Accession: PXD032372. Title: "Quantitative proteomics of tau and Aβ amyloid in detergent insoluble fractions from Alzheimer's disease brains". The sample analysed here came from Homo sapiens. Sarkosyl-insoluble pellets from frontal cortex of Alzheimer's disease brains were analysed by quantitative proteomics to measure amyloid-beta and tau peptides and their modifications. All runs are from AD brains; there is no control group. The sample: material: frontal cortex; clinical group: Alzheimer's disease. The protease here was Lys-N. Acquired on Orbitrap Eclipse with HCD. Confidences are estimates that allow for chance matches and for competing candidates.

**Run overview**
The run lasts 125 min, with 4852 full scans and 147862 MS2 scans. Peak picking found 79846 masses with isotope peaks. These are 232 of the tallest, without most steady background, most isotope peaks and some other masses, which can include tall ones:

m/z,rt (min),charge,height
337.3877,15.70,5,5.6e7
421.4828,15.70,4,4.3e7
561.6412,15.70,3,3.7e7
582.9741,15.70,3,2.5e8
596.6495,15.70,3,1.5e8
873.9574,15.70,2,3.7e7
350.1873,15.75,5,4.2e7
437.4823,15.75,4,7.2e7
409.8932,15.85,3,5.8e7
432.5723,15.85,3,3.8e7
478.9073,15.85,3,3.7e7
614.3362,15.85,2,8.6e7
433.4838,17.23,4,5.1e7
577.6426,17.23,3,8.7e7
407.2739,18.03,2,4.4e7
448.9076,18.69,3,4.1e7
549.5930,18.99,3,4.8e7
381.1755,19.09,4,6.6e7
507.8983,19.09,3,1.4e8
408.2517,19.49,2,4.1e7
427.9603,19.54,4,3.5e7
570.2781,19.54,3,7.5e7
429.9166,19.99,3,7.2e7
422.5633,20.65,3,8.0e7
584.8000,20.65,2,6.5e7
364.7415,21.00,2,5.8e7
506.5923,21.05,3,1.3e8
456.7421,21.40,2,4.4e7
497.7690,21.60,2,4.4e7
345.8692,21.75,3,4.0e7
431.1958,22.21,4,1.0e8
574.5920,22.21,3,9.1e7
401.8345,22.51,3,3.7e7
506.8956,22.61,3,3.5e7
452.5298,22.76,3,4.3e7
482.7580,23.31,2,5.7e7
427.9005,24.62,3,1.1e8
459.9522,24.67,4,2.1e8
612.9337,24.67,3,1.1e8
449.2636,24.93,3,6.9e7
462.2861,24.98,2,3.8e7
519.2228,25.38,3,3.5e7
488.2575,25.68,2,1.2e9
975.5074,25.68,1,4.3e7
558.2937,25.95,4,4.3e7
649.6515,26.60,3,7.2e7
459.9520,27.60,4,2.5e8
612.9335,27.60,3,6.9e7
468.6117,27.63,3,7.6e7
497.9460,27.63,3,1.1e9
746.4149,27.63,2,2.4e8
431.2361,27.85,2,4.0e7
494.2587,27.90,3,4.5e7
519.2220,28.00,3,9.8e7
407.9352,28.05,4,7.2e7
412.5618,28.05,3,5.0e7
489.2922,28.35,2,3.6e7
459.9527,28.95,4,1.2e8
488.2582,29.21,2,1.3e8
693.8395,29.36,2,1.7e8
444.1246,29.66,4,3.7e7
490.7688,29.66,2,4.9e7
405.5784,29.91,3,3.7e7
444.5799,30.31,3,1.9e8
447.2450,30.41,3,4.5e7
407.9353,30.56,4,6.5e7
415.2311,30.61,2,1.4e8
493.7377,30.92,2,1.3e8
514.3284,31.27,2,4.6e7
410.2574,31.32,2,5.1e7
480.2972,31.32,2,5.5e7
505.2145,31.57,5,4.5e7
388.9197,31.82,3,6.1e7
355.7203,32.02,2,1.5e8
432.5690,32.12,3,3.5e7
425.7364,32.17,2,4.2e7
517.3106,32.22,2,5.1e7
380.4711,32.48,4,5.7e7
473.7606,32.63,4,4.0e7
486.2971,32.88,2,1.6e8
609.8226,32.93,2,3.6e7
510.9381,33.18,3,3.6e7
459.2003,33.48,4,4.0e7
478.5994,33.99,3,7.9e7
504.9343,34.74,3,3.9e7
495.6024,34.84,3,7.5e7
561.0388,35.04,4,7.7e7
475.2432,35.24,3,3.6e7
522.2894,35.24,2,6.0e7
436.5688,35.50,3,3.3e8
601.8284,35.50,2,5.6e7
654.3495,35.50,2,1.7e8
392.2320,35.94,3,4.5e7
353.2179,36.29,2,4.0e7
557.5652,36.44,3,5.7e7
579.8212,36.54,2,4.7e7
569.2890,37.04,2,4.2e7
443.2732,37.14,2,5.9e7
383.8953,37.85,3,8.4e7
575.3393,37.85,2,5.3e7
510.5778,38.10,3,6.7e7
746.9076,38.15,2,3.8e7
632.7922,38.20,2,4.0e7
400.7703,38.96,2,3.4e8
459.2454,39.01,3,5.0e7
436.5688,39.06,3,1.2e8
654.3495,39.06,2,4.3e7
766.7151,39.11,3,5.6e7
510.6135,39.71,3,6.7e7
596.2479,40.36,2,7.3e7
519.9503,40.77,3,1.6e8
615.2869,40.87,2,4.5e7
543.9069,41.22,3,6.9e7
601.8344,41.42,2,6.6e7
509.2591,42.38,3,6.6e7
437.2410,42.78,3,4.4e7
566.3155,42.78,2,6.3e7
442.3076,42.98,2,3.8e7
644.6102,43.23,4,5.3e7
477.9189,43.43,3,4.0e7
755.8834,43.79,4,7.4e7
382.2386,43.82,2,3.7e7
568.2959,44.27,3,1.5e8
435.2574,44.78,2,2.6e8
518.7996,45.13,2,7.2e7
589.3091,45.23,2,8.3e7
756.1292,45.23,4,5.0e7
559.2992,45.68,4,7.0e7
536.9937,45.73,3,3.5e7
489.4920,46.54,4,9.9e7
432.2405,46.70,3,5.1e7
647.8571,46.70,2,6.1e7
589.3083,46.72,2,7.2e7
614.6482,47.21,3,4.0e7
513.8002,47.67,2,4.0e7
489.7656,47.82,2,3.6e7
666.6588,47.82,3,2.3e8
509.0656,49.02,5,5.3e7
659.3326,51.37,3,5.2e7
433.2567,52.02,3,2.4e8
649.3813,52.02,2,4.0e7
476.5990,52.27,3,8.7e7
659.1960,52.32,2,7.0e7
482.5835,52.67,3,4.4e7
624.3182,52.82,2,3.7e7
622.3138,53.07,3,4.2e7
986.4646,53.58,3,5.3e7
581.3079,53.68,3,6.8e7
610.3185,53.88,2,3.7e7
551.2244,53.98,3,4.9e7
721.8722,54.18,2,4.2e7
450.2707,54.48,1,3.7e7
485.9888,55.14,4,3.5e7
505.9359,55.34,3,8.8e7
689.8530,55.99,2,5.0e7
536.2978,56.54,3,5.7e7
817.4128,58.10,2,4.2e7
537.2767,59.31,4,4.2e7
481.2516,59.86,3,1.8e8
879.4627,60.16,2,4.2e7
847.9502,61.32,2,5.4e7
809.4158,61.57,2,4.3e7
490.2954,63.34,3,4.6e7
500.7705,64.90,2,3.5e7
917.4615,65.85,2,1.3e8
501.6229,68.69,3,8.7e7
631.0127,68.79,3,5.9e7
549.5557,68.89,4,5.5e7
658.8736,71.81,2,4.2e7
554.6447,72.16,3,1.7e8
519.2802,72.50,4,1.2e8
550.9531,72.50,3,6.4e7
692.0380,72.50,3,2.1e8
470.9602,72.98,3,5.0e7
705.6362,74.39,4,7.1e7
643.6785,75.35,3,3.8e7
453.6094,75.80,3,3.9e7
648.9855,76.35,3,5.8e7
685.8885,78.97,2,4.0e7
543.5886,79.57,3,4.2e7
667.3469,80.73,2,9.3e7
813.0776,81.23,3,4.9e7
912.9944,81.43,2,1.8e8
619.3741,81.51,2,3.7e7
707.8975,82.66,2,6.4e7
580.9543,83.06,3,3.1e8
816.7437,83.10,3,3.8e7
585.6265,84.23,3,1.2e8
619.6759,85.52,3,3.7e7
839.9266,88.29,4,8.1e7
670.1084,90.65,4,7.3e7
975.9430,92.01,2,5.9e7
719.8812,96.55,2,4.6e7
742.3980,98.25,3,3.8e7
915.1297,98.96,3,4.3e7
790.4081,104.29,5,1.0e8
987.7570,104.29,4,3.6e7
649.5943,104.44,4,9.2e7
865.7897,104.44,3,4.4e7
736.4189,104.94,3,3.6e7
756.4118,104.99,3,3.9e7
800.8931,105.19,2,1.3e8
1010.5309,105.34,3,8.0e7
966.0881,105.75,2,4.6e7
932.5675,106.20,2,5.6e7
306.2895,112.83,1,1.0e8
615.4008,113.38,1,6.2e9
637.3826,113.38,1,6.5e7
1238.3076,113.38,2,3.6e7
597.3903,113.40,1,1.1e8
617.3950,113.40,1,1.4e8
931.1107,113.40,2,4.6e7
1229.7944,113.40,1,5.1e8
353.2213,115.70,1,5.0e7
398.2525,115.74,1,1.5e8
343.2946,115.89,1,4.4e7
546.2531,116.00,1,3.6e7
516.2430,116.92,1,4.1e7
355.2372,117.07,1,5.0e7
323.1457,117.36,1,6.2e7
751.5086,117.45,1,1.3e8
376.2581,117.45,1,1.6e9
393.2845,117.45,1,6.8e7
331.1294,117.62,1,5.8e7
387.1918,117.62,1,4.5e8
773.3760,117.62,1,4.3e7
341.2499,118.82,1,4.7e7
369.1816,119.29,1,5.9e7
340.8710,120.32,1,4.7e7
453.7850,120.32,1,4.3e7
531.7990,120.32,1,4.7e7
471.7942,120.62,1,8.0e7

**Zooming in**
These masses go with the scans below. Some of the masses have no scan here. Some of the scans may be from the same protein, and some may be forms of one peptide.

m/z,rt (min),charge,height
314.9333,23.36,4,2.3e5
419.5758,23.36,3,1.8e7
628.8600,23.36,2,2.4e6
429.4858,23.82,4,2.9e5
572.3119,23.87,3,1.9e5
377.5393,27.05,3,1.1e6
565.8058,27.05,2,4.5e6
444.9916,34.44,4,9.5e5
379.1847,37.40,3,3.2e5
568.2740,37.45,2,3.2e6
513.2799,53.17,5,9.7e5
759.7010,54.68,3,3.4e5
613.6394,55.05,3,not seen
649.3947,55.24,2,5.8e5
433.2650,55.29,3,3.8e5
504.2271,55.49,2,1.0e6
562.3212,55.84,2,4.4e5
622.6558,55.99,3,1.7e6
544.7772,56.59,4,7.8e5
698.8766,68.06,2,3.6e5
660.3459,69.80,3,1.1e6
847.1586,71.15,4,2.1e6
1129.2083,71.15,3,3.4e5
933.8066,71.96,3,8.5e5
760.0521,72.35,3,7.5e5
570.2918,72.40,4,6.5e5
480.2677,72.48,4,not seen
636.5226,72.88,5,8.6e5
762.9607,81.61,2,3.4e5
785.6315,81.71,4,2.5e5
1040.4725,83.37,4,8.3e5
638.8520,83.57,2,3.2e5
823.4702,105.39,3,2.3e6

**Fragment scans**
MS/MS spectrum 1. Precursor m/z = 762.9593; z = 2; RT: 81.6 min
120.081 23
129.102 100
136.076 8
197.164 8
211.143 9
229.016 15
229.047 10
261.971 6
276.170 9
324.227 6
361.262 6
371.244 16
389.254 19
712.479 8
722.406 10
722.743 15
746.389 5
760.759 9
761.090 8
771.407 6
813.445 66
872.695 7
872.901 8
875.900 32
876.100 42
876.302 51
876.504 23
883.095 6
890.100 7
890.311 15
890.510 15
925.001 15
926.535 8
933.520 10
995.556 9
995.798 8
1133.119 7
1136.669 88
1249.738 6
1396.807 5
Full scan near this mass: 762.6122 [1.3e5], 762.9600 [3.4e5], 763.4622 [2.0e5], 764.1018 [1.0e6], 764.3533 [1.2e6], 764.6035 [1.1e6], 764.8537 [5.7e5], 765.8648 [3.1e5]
Sequence: KFIPLIPIPERTT
Match confidence: probable, 90%
Could also be: none found
Source protein: Contactin-1 (CNTN1, Q12860)
Interpreted peaks: 120.08: immonium F; 276.17: b2; 324.23: internal-IPL; 361.26: a3; 371.24: b3-H2O; 389.25: b3; 712.48: b6; 813.45: y7; 926.54: y8; 1136.67: y10; 1249.74: y11; 1396.81: y12

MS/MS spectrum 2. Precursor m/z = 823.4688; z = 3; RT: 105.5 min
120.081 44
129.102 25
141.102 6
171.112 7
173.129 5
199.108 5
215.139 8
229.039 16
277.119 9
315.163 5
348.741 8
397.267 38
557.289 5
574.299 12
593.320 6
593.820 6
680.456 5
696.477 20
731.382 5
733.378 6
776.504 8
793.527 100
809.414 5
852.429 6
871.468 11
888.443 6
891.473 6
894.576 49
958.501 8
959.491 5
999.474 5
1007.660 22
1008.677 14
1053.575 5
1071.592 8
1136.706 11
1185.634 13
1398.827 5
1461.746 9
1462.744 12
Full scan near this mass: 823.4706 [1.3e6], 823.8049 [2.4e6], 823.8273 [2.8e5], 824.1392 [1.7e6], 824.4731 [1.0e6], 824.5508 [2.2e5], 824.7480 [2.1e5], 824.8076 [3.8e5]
Sequence: KMSVQPTVSLGGFEITPPVVLRL
Match confidence: probable, 90%
Could also be: none found
Source protein: Nucleophosmin (NPM1, P06748)
Interpreted peaks: 120.08: immonium F; 171.11: internal-LG; 199.11: internal-PT; 215.14: internal-IT; 277.12: internal-FE; 315.16: internal-SVQ; 348.74: y6^2; 397.27: y7^2; 574.30: b5; 593.32: b12^2; 593.82: b12^2 isotope; 696.48: y6; 731.38: b14^2; 776.50: y7-NH3; 793.53: y7; 871.47: b8; 894.58: y8; 958.50: b9; 1007.66: y9; 1053.58: b10-H2O; 1071.59: b10; 1136.71: y10; 1185.63: b12; 1461.75: b14; 1462.74: b14 isotope

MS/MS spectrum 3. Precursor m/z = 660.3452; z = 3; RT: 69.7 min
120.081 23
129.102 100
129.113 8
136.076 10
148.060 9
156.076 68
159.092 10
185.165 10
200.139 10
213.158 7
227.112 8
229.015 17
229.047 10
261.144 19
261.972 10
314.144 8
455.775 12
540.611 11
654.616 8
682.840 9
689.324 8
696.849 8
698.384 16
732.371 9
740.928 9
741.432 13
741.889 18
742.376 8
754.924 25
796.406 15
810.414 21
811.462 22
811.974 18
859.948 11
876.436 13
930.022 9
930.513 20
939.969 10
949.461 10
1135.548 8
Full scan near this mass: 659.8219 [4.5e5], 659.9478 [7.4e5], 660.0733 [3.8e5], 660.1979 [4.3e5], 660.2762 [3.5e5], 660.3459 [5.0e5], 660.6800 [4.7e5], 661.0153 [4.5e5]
Sequence: KVLSSSEISVHWEHVLE
Match confidence: probable, 90%
Could also be: none found
Source protein: Contactin-1 (CNTN1, Q12860)
Interpreted peaks: 148.06: y1; 159.09: immonium W; 261.14: y2; 741.89: b13^2; 810.41: b14^2; 859.95: b15^2; 876.44: y15^2; 949.46: y7; 1135.55: y9

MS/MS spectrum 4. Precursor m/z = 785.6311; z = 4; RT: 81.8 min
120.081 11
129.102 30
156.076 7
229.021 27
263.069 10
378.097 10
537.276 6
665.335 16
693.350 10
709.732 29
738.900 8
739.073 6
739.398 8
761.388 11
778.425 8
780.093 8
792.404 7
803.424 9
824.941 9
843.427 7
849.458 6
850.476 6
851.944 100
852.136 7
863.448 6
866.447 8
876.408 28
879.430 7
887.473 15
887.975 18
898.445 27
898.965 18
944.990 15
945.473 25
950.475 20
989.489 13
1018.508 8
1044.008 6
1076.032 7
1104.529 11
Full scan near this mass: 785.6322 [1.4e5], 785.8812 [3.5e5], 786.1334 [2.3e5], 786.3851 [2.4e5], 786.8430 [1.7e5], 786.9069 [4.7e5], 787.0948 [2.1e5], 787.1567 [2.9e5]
Sequence: KVQEEFDIDM(+15.99)DAPETERAAVAIQSQFR
Match confidence: confident, 99%
Could also be: none found
Source protein: Calmodulin regulator protein PCP4 (PCP4, P48539)
Interpreted peaks: 120.08: immonium F; 263.07: internal-DM(+15.99); 378.10: internal-DM(+15.99)D; 537.28: y4; 665.34: y5; 738.90: y13^2; 739.40: y13^2 isotope; 761.39: b6; 778.43: y6; 803.42: y14^2; 843.43: y15-NH3^2; 849.46: y7; 851.94: y15^2; 876.41: b7; 887.47: y16^2; 887.98: y16^2 isotope; 944.99: y17^2; 989.49: b8; 1018.51: y18^2; 1104.53: b9

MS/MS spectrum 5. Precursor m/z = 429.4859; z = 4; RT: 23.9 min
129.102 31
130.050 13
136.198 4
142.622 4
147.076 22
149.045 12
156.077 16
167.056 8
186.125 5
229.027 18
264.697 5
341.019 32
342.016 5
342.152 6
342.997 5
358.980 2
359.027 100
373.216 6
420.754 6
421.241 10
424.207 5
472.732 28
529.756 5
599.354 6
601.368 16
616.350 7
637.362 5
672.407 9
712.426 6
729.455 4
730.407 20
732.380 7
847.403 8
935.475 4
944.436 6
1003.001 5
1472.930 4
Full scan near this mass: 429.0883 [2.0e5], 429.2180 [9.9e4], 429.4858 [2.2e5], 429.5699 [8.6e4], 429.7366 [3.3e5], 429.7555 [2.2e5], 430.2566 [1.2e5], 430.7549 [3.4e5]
Sequence: KKVTVTNPDTGRYVH
Match confidence: probable, 90%
Could also be: none found
Source protein: Contactin-1 (CNTN1, Q12860)
Interpreted peaks: 129.10: b2^2; 156.08: y1; 424.21: y7^2; 472.73: y8^2; 529.76: y9^2; 732.38: y6; 847.40: y7

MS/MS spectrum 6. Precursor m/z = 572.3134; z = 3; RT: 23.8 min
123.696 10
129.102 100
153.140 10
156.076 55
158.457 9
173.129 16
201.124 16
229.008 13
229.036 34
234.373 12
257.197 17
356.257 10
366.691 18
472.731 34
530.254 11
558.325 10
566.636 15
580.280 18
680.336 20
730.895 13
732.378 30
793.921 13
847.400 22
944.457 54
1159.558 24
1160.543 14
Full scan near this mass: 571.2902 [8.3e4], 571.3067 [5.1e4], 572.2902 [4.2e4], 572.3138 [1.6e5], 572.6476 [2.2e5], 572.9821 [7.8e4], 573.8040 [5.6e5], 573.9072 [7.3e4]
The same neutral mass as scan 5, in a different charge state and at about the same time. Shared peaks include scan 5's b2^2, y1, y6, y7 and y8^2.
Sequence: KKVTVTNPDTGRYVH
Match confidence: confident, 99%
Could also be: none found
Source protein: Contactin-1 (CNTN1, Q12860)
Interpreted peaks: 129.10: b2^2; 156.08: y1; 173.13: internal-VT-CO; 201.12: internal-VT; 257.20: b2; 366.69: y6^2; 472.73: y8^2; 566.64: precursor-NH3^3; 580.28: y10^2; 680.34: y12^2; 730.90: b13^2; 732.38: y6; 793.92: y14^2; 847.40: y7; 944.46: y8

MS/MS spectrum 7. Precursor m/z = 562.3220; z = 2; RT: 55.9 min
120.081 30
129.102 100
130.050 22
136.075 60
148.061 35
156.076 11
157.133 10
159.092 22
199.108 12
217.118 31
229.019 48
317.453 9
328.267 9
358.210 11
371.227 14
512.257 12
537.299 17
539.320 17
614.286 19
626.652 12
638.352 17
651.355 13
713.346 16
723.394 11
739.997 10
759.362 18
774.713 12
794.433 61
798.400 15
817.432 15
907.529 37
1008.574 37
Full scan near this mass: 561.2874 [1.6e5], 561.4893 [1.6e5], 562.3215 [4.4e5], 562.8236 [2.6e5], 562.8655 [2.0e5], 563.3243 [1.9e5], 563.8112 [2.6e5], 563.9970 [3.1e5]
Sequence: KEIPAPSALTP
Match confidence: confident, 99%
Could also be: none found
Source protein: Plasma membrane calcium-transporting ATPase 3 (ATP2B3, Q16720)
Interpreted peaks: 199.11: y2-H2O; 217.12: y2; 371.23: b3; 539.32: b5; 638.35: y7-H2O; 723.39: b7; 794.43: b8; 907.53: b9; 1008.57: b10

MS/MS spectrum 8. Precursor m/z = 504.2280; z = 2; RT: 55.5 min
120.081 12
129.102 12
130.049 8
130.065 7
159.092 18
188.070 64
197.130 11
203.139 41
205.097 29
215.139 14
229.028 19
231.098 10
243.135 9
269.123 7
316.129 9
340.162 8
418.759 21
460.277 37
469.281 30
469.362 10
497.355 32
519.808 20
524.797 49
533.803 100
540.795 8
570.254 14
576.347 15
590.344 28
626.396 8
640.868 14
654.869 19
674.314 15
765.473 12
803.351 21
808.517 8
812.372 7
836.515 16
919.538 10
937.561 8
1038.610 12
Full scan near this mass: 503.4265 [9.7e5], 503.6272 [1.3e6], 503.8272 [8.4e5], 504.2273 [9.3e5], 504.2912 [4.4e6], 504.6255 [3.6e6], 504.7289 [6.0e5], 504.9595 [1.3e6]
Sequence: KPFDGEEW
Match confidence: likely, 75%
Could also be: anything else, unlikely, 25%
Source protein: Contactin-1 (CNTN1, Q12860), if the peptide is right
Interpreted peaks: 120.08: immonium F; 159.09: immonium W; 205.10: y1; 316.13: y2-H2O; 674.31: b6; 803.35: b7

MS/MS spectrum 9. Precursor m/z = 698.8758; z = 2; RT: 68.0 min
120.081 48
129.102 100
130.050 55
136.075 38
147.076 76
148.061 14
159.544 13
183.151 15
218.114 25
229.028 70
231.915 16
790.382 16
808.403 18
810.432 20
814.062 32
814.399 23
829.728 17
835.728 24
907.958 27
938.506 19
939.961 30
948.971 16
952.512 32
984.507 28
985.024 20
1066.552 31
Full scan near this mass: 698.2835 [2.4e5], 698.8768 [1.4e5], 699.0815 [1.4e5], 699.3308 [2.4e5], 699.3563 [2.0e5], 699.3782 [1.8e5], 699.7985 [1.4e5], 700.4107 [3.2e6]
Sequence: KLIEYYQQLAQ
Match confidence: confident, 99%
Could also be: none found
Source protein: Dynactin subunit 4 (DCTN4, Q9UJW0)
Interpreted peaks: 130.05: y1-NH3; 136.08: immonium Y; 147.08: y1; 218.11: y2; 810.43: b6; 938.51: b7; 1066.55: b8

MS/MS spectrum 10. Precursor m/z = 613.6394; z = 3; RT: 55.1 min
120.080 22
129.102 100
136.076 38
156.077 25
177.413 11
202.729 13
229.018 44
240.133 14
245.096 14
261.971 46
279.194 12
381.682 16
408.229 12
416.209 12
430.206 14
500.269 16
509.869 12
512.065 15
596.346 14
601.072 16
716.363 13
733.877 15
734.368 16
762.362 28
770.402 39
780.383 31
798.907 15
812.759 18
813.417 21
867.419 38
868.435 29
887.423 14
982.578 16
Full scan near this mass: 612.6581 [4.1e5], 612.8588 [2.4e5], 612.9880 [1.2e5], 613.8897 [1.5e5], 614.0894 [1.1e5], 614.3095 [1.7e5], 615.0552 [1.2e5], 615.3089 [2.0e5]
Sequence: KSFHFDPLSSGSRSSSL
Match confidence: probable, 90%
Could also be: none found
Source protein: Palmitoyltransferase ZDHHC5 (ZDHHC5, Q9C0B5)
Interpreted peaks: 120.08: immonium F; 381.68: b6^2; 430.21: b7^2; 500.27: b4; 734.37: a6; 762.36: b6; 780.38: y8; 867.42: y9

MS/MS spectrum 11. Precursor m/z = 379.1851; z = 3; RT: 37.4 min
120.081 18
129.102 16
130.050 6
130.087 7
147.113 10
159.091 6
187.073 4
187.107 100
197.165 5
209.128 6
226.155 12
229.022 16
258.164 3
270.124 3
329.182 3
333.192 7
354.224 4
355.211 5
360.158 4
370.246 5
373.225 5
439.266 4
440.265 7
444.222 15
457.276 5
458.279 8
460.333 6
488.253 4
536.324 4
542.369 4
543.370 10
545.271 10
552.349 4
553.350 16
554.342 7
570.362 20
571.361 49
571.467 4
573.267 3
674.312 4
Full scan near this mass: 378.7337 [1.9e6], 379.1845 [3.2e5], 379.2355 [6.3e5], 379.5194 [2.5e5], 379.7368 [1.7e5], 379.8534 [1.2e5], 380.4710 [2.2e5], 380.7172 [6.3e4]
Sequence: KPFDGEEWK
Match confidence: confident, 99%
Could also be: none found
Source protein: Contactin-1 (CNTN1, Q12860)
Interpreted peaks: 120.08: immonium F; 129.10: y1-H2O; 130.09: y1-NH3; 147.11: y1; 159.09: immonium W; 209.13: b2-NH3; 226.16: b2; 333.19: y2; 355.21: b3-H2O; 360.16: internal-PFD; 373.23: b3; 444.22: y3-H2O; 488.25: b4; 545.27: b5; 573.27: y4-H2O; 674.31: b6

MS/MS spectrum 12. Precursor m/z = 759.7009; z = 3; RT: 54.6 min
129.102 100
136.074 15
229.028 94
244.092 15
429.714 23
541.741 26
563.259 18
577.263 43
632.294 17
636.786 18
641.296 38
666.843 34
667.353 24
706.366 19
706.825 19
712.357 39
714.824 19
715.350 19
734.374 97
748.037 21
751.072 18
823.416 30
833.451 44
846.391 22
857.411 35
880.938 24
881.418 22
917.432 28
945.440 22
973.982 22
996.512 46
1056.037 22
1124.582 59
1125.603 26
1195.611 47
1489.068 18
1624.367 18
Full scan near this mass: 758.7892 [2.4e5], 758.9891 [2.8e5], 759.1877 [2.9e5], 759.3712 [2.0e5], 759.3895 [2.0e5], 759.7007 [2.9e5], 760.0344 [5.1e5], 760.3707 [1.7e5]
Sequence: (+42.01)-TSTGKDGGAQHAQYVGPYRLE
Match confidence: probable, 90%
Could also be: none found
Source protein: Isoform 4 of Serine/threonine-protein kinase BRSK2 (BRSK2, Q8IWQ3-4) (or a close relative)
Interpreted peaks: 136.07: immonium Y; 541.74: b11^2; 577.26: b12^2; 632.29: b6; 641.30: b13^2; 666.84: y11^2; 734.37: y6; 823.42: y15^2; 833.45: y7; 880.94: y16^2; 917.43: a10; 945.44: b10; 996.51: y8; 1124.58: y9; 1195.61: y10

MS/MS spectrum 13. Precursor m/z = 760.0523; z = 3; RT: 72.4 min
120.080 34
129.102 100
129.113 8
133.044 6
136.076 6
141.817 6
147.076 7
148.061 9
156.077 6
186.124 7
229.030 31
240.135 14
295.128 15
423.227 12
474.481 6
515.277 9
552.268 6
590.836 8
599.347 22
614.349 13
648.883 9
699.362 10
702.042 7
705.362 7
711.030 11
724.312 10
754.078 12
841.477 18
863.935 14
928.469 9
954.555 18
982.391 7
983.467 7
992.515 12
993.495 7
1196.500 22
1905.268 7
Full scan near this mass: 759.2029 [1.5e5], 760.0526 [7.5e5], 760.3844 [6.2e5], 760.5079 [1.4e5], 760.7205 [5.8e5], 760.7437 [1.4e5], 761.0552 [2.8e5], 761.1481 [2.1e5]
Sequence: KGSLEVLNLKDVEEGDEKFE
Match confidence: confident, 99%
Could also be: none found
Source protein: Ribosome maturation protein SBDS (SBDS, Q9Y3A5)
Interpreted peaks: 120.08: immonium F; 148.06: y1; 186.12: b2; 295.13: y2; 423.23: y3; 515.28: b5; 552.27: y4; 590.84: b11-NH3^2; 599.35: b11^2; 614.35: b6; 648.88: b12^2; 724.31: y6; 841.48: b8; 863.94: b16^2; 928.47: b17^2; 954.56: b9; 982.39: y8; 992.52: b18^2; 1196.50: y10

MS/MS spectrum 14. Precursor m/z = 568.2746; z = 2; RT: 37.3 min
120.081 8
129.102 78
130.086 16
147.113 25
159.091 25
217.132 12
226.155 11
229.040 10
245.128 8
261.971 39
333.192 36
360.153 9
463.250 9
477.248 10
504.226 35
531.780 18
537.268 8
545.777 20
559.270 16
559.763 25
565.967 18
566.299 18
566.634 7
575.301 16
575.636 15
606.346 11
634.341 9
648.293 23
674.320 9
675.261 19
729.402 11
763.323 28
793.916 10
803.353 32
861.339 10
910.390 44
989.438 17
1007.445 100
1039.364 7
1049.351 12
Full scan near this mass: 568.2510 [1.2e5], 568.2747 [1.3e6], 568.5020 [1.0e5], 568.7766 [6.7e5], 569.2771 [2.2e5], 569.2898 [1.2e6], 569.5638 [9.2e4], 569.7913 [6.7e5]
The same neutral mass as scan 11, in a different charge state and at about the same time. Recurring here: scan 11's b2, b6, y1 and y2.
Sequence: KPFDGEEWK
Match confidence: confident, 99%
Could also be: none found
Source protein: Contactin-1 (CNTN1, Q12860)
Interpreted peaks: 120.08: immonium F; 129.10: y1-H2O; 130.09: y1-NH3; 147.11: y1; 159.09: immonium W; 217.13: internal-PF-CO; 226.16: b2; 245.13: internal-PF; 333.19: y2; 360.15: internal-PFD; 504.23: y8^2; 559.27: precursor-H2O^2; 559.76: precursor-NH3^2; 648.29: y5; 674.32: b6; 675.26: internal-PFDGEE; 763.32: y6; 803.35: b7; 910.39: y7; 989.44: b8; 1007.45: y8

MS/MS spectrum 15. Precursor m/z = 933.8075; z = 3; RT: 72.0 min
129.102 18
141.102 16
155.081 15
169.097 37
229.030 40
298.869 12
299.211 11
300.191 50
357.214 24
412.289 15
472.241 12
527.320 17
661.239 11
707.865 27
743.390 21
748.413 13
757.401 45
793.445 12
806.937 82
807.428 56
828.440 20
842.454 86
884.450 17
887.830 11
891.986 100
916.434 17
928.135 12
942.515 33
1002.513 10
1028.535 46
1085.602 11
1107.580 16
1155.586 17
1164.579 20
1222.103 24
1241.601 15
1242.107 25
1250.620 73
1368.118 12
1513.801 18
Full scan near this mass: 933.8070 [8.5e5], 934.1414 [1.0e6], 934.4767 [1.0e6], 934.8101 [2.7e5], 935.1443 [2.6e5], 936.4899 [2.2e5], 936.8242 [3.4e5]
Sequence: KGIIDSTTGEQRQVVAVTGDGTNDGPAL
Match confidence: confident, 99%
Could also be: none found
Source protein: Plasma membrane calcium-transporting ATPase 3 (ATP2B3, Q16720)
Interpreted peaks: 141.10: b3-H2O^2; 155.08: internal-GP; 169.10: b2-NH3; 299.21: b3; 300.19: y3; 357.21: y4; 412.29: b4; 472.24: y5; 527.32: b5; 707.87: b13^2; 757.40: b14^2; 806.94: b15^2; 842.45: b16^2; 891.99: b17^2; 928.14: precursor-NH3^3; 942.52: b18^2; 1002.51: b10; 1028.54: b20^2; 1107.58: b22^2; 1155.59: b23-H2O^2; 1164.58: b23^2; 1222.10: b24^2; 1241.60: b25-H2O^2; 1242.11: b25-NH3^2; 1250.62: b25^2; 1513.80: b14

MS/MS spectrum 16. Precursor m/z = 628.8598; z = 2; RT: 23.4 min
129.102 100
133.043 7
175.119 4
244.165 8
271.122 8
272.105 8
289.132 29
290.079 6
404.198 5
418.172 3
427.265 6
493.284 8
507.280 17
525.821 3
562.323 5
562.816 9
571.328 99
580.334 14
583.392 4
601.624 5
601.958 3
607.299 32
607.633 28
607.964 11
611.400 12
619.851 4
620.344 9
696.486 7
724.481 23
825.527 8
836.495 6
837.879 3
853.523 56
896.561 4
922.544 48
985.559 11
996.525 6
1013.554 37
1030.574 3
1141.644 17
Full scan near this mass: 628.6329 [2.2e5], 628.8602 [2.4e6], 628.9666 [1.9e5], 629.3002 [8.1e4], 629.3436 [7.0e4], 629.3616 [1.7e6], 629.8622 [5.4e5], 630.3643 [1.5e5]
Sequence: KGGRVIIEC(+57.02)KP
Match confidence: confident, 99%
Could also be: none found
Source protein: Contactin-1 (CNTN1, Q12860)
Interpreted peaks: 133.04: immonium C(cam); 244.17: y2; 289.13: internal-C(+57.02)K; 290.08: internal-EC(+57.02); 404.20: y3; 418.17: internal-EC(+57.02)K; 427.27: b8^2; 507.28: b9^2; 562.32: b10-H2O^2; 562.82: b10-NH3^2; 571.33: b10^2; 611.40: b6; 619.85: precursor-H2O^2; 620.34: precursor-NH3^2; 696.49: a7; 724.48: b7; 825.53: a8; 836.50: b8-NH3; 853.52: b8; 985.56: a9; 996.53: b9-NH3; 1013.55: b9; 1141.64: b10

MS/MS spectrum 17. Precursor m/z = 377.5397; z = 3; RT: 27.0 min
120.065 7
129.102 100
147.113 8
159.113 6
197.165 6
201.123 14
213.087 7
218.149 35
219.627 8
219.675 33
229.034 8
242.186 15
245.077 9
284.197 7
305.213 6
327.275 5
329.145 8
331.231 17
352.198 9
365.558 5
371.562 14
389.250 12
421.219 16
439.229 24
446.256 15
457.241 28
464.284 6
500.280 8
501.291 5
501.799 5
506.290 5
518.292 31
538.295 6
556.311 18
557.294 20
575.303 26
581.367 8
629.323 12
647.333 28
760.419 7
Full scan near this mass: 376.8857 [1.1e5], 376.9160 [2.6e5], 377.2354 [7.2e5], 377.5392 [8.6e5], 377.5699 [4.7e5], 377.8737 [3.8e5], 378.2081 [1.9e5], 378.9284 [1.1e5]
Sequence: KGPSSVEDIKA
Match confidence: confident, 99%
Could also be: none found
Source protein: Nucleophosmin (NPM1, P06748)
Interpreted peaks: 201.12: y2-NH3; 218.15: y2; 329.15: internal-GPSS; 331.23: y3; 352.20: b4-H2O; 439.23: b5-H2O; 446.26: y4; 457.24: b5; 538.30: b6-H2O; 556.31: b6; 557.29: y5-H2O; 575.30: y5

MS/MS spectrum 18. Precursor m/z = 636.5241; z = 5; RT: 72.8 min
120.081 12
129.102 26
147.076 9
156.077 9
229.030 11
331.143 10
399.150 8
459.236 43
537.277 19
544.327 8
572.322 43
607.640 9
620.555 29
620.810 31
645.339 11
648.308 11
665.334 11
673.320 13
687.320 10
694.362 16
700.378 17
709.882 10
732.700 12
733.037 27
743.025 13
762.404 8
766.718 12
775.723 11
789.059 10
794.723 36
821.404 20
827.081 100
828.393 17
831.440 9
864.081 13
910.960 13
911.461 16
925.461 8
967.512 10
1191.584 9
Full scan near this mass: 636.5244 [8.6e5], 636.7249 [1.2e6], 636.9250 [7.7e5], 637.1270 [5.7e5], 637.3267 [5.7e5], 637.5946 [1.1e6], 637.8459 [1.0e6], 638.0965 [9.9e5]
Sequence: KC(+57.02)GIIQPGEDFLC(+57.02)LEGKEFNRRIRNE
Match confidence: probable, 90%
Could also be: none found
Source protein: Plasma membrane calcium-transporting ATPase 3 (ATP2B3, Q16720)
Interpreted peaks: 120.08: immonium F; 331.14: internal-C(+57.02)GI; 399.15: internal-PGED; 459.24: b4; 544.33: a5; 572.32: b5; 607.64: y14^3; 645.34: y15^3; 694.36: y16^3; 700.38: b6; 709.88: y11^2; 732.70: y17^3; 733.04: y17^3 isotope; 775.72: y18^3; 794.72: y19^3; 827.08: y20^3; 910.96: y14^2; 911.46: y14^2 isotope; 967.51: y15^2; 1191.58: y19^2

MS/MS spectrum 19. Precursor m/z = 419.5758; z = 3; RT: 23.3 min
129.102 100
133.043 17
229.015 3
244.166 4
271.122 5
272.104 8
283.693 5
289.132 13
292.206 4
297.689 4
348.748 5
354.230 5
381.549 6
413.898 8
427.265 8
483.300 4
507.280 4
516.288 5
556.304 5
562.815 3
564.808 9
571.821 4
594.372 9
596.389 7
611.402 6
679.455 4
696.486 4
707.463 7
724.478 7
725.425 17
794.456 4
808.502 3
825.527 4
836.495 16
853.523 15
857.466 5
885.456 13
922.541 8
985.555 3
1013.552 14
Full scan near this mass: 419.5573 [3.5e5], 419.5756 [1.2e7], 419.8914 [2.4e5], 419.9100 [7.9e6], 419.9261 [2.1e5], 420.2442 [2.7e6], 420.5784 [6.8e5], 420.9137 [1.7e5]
The same neutral mass as scan 16, in a different charge state and at about the same time. The peaks in common include that scan's b6, b7, b8, b8^2, b9, b9^2 and y2.
Sequence: KGGRVIIEC(+57.02)KP
Match confidence: confident, 99%
Could also be: none found
Source protein: Contactin-1 (CNTN1, Q12860)
Interpreted peaks: 133.04: immonium C(cam); 244.17: y2; 297.69: b6-NH3^2; 354.23: b7-NH3^2; 413.90: precursor-NH3^3; 427.27: b8^2; 507.28: b9^2; 556.30: y10-NH3^2; 562.82: b10-NH3^2; 564.81: y10^2; 594.37: b6-NH3; 611.40: b6; 696.49: a7; 707.46: b7-NH3; 724.48: b7; 825.53: a8; 836.50: b8-NH3; 853.52: b8; 985.56: a9; 1013.55: b9

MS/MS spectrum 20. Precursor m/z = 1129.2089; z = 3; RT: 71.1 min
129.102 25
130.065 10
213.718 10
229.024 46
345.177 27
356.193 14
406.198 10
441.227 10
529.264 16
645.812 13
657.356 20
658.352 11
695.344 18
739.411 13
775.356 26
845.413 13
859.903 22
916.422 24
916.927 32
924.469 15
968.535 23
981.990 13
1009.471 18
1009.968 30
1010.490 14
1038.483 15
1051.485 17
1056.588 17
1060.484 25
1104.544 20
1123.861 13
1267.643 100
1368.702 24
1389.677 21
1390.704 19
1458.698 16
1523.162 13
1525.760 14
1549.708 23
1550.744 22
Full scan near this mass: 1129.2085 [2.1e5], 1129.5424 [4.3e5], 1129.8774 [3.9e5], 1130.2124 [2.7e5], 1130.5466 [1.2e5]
Sequence: KAFQYVETHGEVC(+57.02)PANWTPDSPTIKPSPAAS
Match confidence: probable, 90%
Could also be: none found
Source protein: Thioredoxin-dependent peroxide reductase, mitochondrial (PRDX3, P30048)
Interpreted peaks: 345.18: y4; 529.26: y6; 645.81: b11^2; 657.36: y7; 695.34: b12^2; 775.36: b13^2; 916.42: b16^2; 916.93: b16^2 isotope; 968.54: y10; 1009.47: b17^2; 1009.97: b17^2 isotope; 1051.49: b18-NH3^2; 1104.54: b9; 1267.64: y13; 1368.70: y14; 1389.68: b12; 1549.71: b13

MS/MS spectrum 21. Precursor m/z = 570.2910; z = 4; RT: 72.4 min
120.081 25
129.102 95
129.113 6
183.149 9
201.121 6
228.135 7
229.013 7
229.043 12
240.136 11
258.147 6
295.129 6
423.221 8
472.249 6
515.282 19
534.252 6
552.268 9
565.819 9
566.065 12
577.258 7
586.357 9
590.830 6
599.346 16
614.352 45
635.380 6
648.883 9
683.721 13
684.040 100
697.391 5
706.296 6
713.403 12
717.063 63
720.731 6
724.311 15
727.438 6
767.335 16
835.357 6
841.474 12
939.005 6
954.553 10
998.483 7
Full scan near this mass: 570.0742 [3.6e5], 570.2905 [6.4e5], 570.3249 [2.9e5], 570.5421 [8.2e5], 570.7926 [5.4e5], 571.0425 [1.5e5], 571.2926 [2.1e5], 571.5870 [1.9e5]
Same neutral mass as scan 13, at another charge and at about the same time. Shared peaks include that scan's b8, b9, b11^2, b12^2, y2, y3, y4 and y6.
Sequence: KGSLEVLNLKDVEEGDEKFE
Match confidence: confident, 99%
Could also be: none found
Source protein: Ribosome maturation protein SBDS (SBDS, Q9Y3A5)
Interpreted peaks: 120.08: immonium F; 258.15: b5^2; 295.13: y2; 423.22: y3; 515.28: b5; 534.25: y4-H2O; 552.27: y4; 586.36: a6; 590.83: b11-NH3^2; 599.35: b11^2; 614.35: b6; 648.88: b12^2; 706.30: y6-H2O; 713.40: b13^2; 724.31: y6; 727.44: b7; 835.36: y7-H2O; 841.47: b8; 954.55: b9

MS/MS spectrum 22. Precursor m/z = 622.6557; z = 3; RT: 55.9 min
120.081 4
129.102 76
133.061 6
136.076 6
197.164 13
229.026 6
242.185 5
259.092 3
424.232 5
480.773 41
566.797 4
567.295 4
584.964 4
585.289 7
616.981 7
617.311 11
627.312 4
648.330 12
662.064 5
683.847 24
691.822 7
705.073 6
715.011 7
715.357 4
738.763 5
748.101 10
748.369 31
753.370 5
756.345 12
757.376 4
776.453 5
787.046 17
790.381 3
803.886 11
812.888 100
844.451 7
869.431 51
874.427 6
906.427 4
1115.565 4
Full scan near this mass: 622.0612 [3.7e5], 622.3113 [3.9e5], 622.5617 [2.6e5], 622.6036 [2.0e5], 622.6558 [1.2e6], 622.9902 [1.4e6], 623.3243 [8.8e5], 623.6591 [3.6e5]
Sequence: KIEEAYGDVSGLC(+57.02)RRL
Match confidence: probable, 90%
Could also be: none found
Source protein: Plasma membrane calcium-transporting ATPase 3 (ATP2B3, Q16720)
Interpreted peaks: 136.08: immonium Y; 242.19: b2; 259.09: internal-EE; 480.77: y8^2; 566.80: y10^2; 567.30: y10^2 isotope; 616.98: precursor-NH3^3; 617.31: precursor-NH3^3 isotope; 648.33: y11^2; 683.85: y12^2; 748.37: y13^2; 803.89: y14-H2O^2; 812.89: y14^2; 844.45: y7-NH3; 869.43: y15^2; 906.43: b8; 1115.57: y10-NH3

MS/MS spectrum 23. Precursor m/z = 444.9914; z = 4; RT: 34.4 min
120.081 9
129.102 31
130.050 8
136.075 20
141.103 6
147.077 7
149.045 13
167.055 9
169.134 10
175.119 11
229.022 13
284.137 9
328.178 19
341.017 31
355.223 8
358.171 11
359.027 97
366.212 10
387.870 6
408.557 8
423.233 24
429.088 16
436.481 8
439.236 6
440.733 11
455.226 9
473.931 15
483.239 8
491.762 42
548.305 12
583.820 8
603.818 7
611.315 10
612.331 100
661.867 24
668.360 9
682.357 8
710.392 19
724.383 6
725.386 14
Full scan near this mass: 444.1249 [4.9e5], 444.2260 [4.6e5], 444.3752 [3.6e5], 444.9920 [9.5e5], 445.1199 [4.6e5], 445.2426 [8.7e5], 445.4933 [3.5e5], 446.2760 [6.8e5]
Sequence: KNDPVGAIHNAESLRR
Match confidence: confident, 99%
Could also be: none found
Source protein: Mitochondrial chaperone BCS1 (BCS1L, Q9Y276)
Interpreted peaks: 175.12: y1; 328.18: y8^3; 358.17: b3; 366.21: y6^2; 408.56: y11^3; 423.23: y7^2; 440.73: precursor-NH3^4; 455.23: b4; 473.93: y13^3; 491.76: y8^2; 548.31: y9^2; 583.82: y10^2; 603.82: y11-NH3^2; 611.32: b6; 612.33: y11^2; 661.87: y12^2; 682.36: b7; 710.39: y13^2

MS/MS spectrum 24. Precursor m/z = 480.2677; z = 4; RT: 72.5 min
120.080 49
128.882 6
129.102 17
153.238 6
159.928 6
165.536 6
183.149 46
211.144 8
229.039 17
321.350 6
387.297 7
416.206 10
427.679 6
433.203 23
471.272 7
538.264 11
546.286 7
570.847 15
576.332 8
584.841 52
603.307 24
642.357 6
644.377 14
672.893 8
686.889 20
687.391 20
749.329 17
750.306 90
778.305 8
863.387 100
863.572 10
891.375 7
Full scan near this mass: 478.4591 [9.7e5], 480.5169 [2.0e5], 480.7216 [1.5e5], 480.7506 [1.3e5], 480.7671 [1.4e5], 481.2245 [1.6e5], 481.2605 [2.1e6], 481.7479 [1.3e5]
Sequence: KRELDRLLSGFGLERE
Match confidence: probable, 90%
Could also be: none found
Source protein: Tensin-1 (TNS1, Q9HBL0)
Interpreted peaks: 120.08: immonium F; 433.20: y3; 546.29: y4; 576.33: b10-NH3^2; 584.84: b10^2; 603.31: y5; 642.36: b5; 686.89: b12^2; 687.39: b12^2 isotope

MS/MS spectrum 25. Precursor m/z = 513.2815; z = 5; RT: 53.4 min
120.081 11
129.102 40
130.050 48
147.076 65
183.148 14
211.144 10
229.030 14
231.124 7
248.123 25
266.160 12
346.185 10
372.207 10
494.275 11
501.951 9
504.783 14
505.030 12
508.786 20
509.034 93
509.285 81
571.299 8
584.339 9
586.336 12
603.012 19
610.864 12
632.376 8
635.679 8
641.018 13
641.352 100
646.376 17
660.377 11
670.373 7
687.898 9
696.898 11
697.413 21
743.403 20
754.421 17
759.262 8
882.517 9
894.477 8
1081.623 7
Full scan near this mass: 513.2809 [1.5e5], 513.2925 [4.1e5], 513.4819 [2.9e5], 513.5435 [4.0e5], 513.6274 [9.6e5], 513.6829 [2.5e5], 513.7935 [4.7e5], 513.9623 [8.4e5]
Sequence: no confident match

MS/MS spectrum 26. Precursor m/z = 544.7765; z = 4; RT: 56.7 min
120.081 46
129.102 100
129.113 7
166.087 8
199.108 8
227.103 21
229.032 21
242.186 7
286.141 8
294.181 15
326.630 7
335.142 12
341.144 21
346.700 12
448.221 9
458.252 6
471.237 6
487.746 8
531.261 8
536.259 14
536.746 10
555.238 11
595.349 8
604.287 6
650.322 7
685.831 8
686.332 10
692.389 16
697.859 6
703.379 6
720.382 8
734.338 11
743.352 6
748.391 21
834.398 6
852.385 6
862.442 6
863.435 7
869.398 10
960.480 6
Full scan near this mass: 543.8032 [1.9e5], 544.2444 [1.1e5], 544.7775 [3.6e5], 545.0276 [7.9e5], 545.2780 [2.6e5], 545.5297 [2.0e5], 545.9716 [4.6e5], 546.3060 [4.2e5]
Sequence: KC(+57.02)EHNLSKPEFNPTSIKF
Match confidence: confident, 99%
Could also be: none found
Source protein: Dynactin subunit 4 (DCTN4, Q9UJW0)
Interpreted peaks: 120.08: immonium F; 166.09: y1; 286.14: internal-PTS; 294.18: y2; 326.63: b5-NH3^2; 335.14: b5^2; 346.70: y6^2; 555.24: b4; 595.35: y5; 685.83: b11^2; 686.33: b11^2 isotope; 692.39: y6; 697.86: y12^2; 734.34: b12-NH3^2; 869.40: b7

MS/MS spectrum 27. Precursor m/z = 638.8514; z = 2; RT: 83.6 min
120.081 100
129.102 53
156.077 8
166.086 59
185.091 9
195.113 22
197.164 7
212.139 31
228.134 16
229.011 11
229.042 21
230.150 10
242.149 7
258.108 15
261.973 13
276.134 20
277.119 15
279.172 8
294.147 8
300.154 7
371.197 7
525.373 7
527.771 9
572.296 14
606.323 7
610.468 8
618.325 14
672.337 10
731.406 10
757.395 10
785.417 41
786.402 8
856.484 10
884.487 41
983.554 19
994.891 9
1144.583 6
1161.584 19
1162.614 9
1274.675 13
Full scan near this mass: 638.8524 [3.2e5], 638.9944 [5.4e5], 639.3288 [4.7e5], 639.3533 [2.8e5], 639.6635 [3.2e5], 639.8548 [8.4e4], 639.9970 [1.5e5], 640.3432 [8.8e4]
Sequence: KPYPADIVVQF
Match confidence: confident, 99%
Could also be: none found
Source protein: Contactin-1 (CNTN1, Q12860)
Interpreted peaks: 120.08: immonium F; 166.09: y1; 228.13: internal-VQ; 276.13: y2-H2O; 277.12: y2-NH3; 294.15: y2; 300.15: internal-ADI; 672.34: b6; 785.42: b7; 884.49: b8; 983.55: b9

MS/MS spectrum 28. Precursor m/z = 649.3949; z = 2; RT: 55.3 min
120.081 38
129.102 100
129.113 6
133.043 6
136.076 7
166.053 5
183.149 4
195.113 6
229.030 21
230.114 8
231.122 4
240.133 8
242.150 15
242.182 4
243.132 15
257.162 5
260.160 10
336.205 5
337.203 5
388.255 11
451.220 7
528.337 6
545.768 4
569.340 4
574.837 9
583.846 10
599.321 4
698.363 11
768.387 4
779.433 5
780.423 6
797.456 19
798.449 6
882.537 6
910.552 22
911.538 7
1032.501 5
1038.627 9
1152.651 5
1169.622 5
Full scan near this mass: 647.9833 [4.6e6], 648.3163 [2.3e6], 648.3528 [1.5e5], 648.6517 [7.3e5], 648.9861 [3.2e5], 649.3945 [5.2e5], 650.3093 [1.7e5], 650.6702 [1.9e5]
Sequence: KQQALEVIKQL
Match confidence: confident, 99%
Could also be: none found
Source protein: Ribosome maturation protein SBDS (SBDS, Q9Y3A5)
Interpreted peaks: 240.13: b2-NH3; 242.15: y2-H2O; 243.13: y2-NH3; 257.16: b2; 260.16: y2; 388.26: y3; 569.34: b5; 574.84: b10-H2O^2; 583.85: b10^2; 779.43: b7-H2O; 780.42: b7-NH3; 797.46: b7; 882.54: a8; 910.55: b8; 1038.63: b9; 1152.65: y10-NH3

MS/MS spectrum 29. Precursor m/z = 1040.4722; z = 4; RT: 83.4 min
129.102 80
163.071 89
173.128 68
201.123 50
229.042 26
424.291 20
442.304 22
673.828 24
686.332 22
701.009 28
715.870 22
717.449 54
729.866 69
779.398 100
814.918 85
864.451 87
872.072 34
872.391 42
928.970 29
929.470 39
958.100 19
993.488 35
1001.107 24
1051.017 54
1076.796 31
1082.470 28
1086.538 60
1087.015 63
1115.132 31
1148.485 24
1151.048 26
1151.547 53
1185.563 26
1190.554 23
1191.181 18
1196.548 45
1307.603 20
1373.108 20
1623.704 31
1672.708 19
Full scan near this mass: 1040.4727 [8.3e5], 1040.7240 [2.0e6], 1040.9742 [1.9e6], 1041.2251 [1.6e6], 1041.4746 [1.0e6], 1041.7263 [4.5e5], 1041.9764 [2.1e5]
Sequence: KC(+57.02)GSGPVHISGQHLVAVEEDAES(+79.97)EDEEEEDVKLLSISG
Match confidence: likely, 80%
Could also be: anything else, unlikely, 20%
Source protein: Nucleophosmin (NPM1, P06748), if the peptide is right
Interpreted peaks: 163.07: y2; 173.13: internal-IS-CO; 201.12: internal-IS; 442.30: internal-KLLS; 686.33: b7; 701.01: b20^3; 717.45: y7; 729.87: b14^2; 779.40: b15^2; 814.92: b16^2; 864.45: b17^2; 928.97: b18^2; 929.47: b18^2 isotope; 993.49: b19^2; 1051.02: b20^2; 1076.80: b29^3; 1086.54: b21^2; 1115.13: b30^3; 1151.05: b22^2; 1151.55: b22^2 isotope; 1185.56: b23-H3PO4^2; 1190.55: b12-H2O; 1307.60: b25-H3PO4^2; 1672.71: b31-H3PO4^2

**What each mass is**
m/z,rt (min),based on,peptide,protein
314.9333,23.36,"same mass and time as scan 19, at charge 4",KGGRVIIEC(+57.02)KP,CNTN1
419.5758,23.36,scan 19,KGGRVIIEC(+57.02)KP,CNTN1
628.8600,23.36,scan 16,KGGRVIIEC(+57.02)KP,CNTN1
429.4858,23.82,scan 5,KKVTVTNPDTGRYVH,CNTN1
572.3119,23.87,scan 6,KKVTVTNPDTGRYVH,CNTN1
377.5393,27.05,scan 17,KGPSSVEDIKA,NPM1
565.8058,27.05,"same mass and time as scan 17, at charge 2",KGPSSVEDIKA,NPM1
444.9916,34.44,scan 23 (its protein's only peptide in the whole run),KNDPVGAIHNAESLRR,BCS1L (rests on one peptide)
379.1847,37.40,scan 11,KPFDGEEWK,CNTN1
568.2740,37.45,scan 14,KPFDGEEWK,CNTN1
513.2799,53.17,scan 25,not assigned,-
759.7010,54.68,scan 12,(+42.01)-TSTGKDGGAQHAQYVGPYRLE,BRSK2 (or a close relative)
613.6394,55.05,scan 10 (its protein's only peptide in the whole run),KSFHFDPLSSGSRSSSL,ZDHHC5 (rests on one peptide)
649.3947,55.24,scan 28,KQQALEVIKQL,SBDS
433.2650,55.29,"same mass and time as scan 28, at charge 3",KQQALEVIKQL,SBDS
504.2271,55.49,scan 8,KPFDGEEW (uncertain),"CNTN1, if the peptide is right"
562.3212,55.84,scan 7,KEIPAPSALTP,ATP2B3
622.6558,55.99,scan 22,KIEEAYGDVSGLC(+57.02)RRL,ATP2B3
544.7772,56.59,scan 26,KC(+57.02)EHNLSKPEFNPTSIKF,DCTN4
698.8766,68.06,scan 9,KLIEYYQQLAQ,DCTN4
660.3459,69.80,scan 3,KVLSSSEISVHWEHVLE,CNTN1
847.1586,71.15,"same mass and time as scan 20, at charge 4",KAFQYVETHGEVC(+57.02)PANWTPDSPTIKPSPAAS,PRDX3
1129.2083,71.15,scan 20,KAFQYVETHGEVC(+57.02)PANWTPDSPTIKPSPAAS,PRDX3
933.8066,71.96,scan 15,KGIIDSTTGEQRQVVAVTGDGTNDGPAL,ATP2B3
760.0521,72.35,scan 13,KGSLEVLNLKDVEEGDEKFE,SBDS
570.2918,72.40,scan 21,KGSLEVLNLKDVEEGDEKFE,SBDS
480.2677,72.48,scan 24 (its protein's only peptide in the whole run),KRELDRLLSGFGLERE,TNS1 (rests on one peptide)
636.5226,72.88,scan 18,KC(+57.02)GIIQPGEDFLC(+57.02)LEGKEFNRRIRNE,ATP2B3
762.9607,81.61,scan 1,KFIPLIPIPERTT,CNTN1
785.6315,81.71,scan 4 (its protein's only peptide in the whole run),KVQEEFDIDM(+15.99)DAPETERAAVAIQSQFR,PCP4 (rests on one peptide)
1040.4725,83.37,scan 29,KC(+57.02)GSGPVHISGQHLVAVEEDAES(+79.97)EDEEEEDVKLLSISG (uncertain),"NPM1, if the peptide is right"
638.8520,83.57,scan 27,KPYPADIVVQF,CNTN1
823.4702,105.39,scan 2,KMSVQPTVSLGGFEITPPVVLRL,NPM1

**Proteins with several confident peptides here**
- Scans 1, 3, 5, 6, 11, 14, 16, 19 and 27: 6 peptides of Contactin-1 (CNTN1, Q12860). These scans cover residues 225-248, 428-438, 747-769 and 818-834 of its 1018 residues. Scan 8 may belong here too.
- Scans 2 and 17: 2 peptides of Nucleophosmin (NPM1, P06748). These scans cover residues 80-102 and 239-249 of its 294 residues. Scan 29 may belong here too.
- Scans 7, 15, 18 and 22: 4 peptides of Plasma membrane calcium-transporting ATPase 3 (ATP2B3, Q16720). These scans cover residues 48-63, 496-506, 718-743 and 775-802 of its 1220 residues.
- Scans 9 and 26: 2 peptides of Dynactin subunit 4 (DCTN4, Q9UJW0). These scans cover residues 146-156 and 279-296 of its 460 residues.
- Scans 13, 21 and 28: 2 peptides of Ribosome maturation protein SBDS (SBDS, Q9Y3A5). These scans cover residues 151-161 and 231-250 of its 250 residues.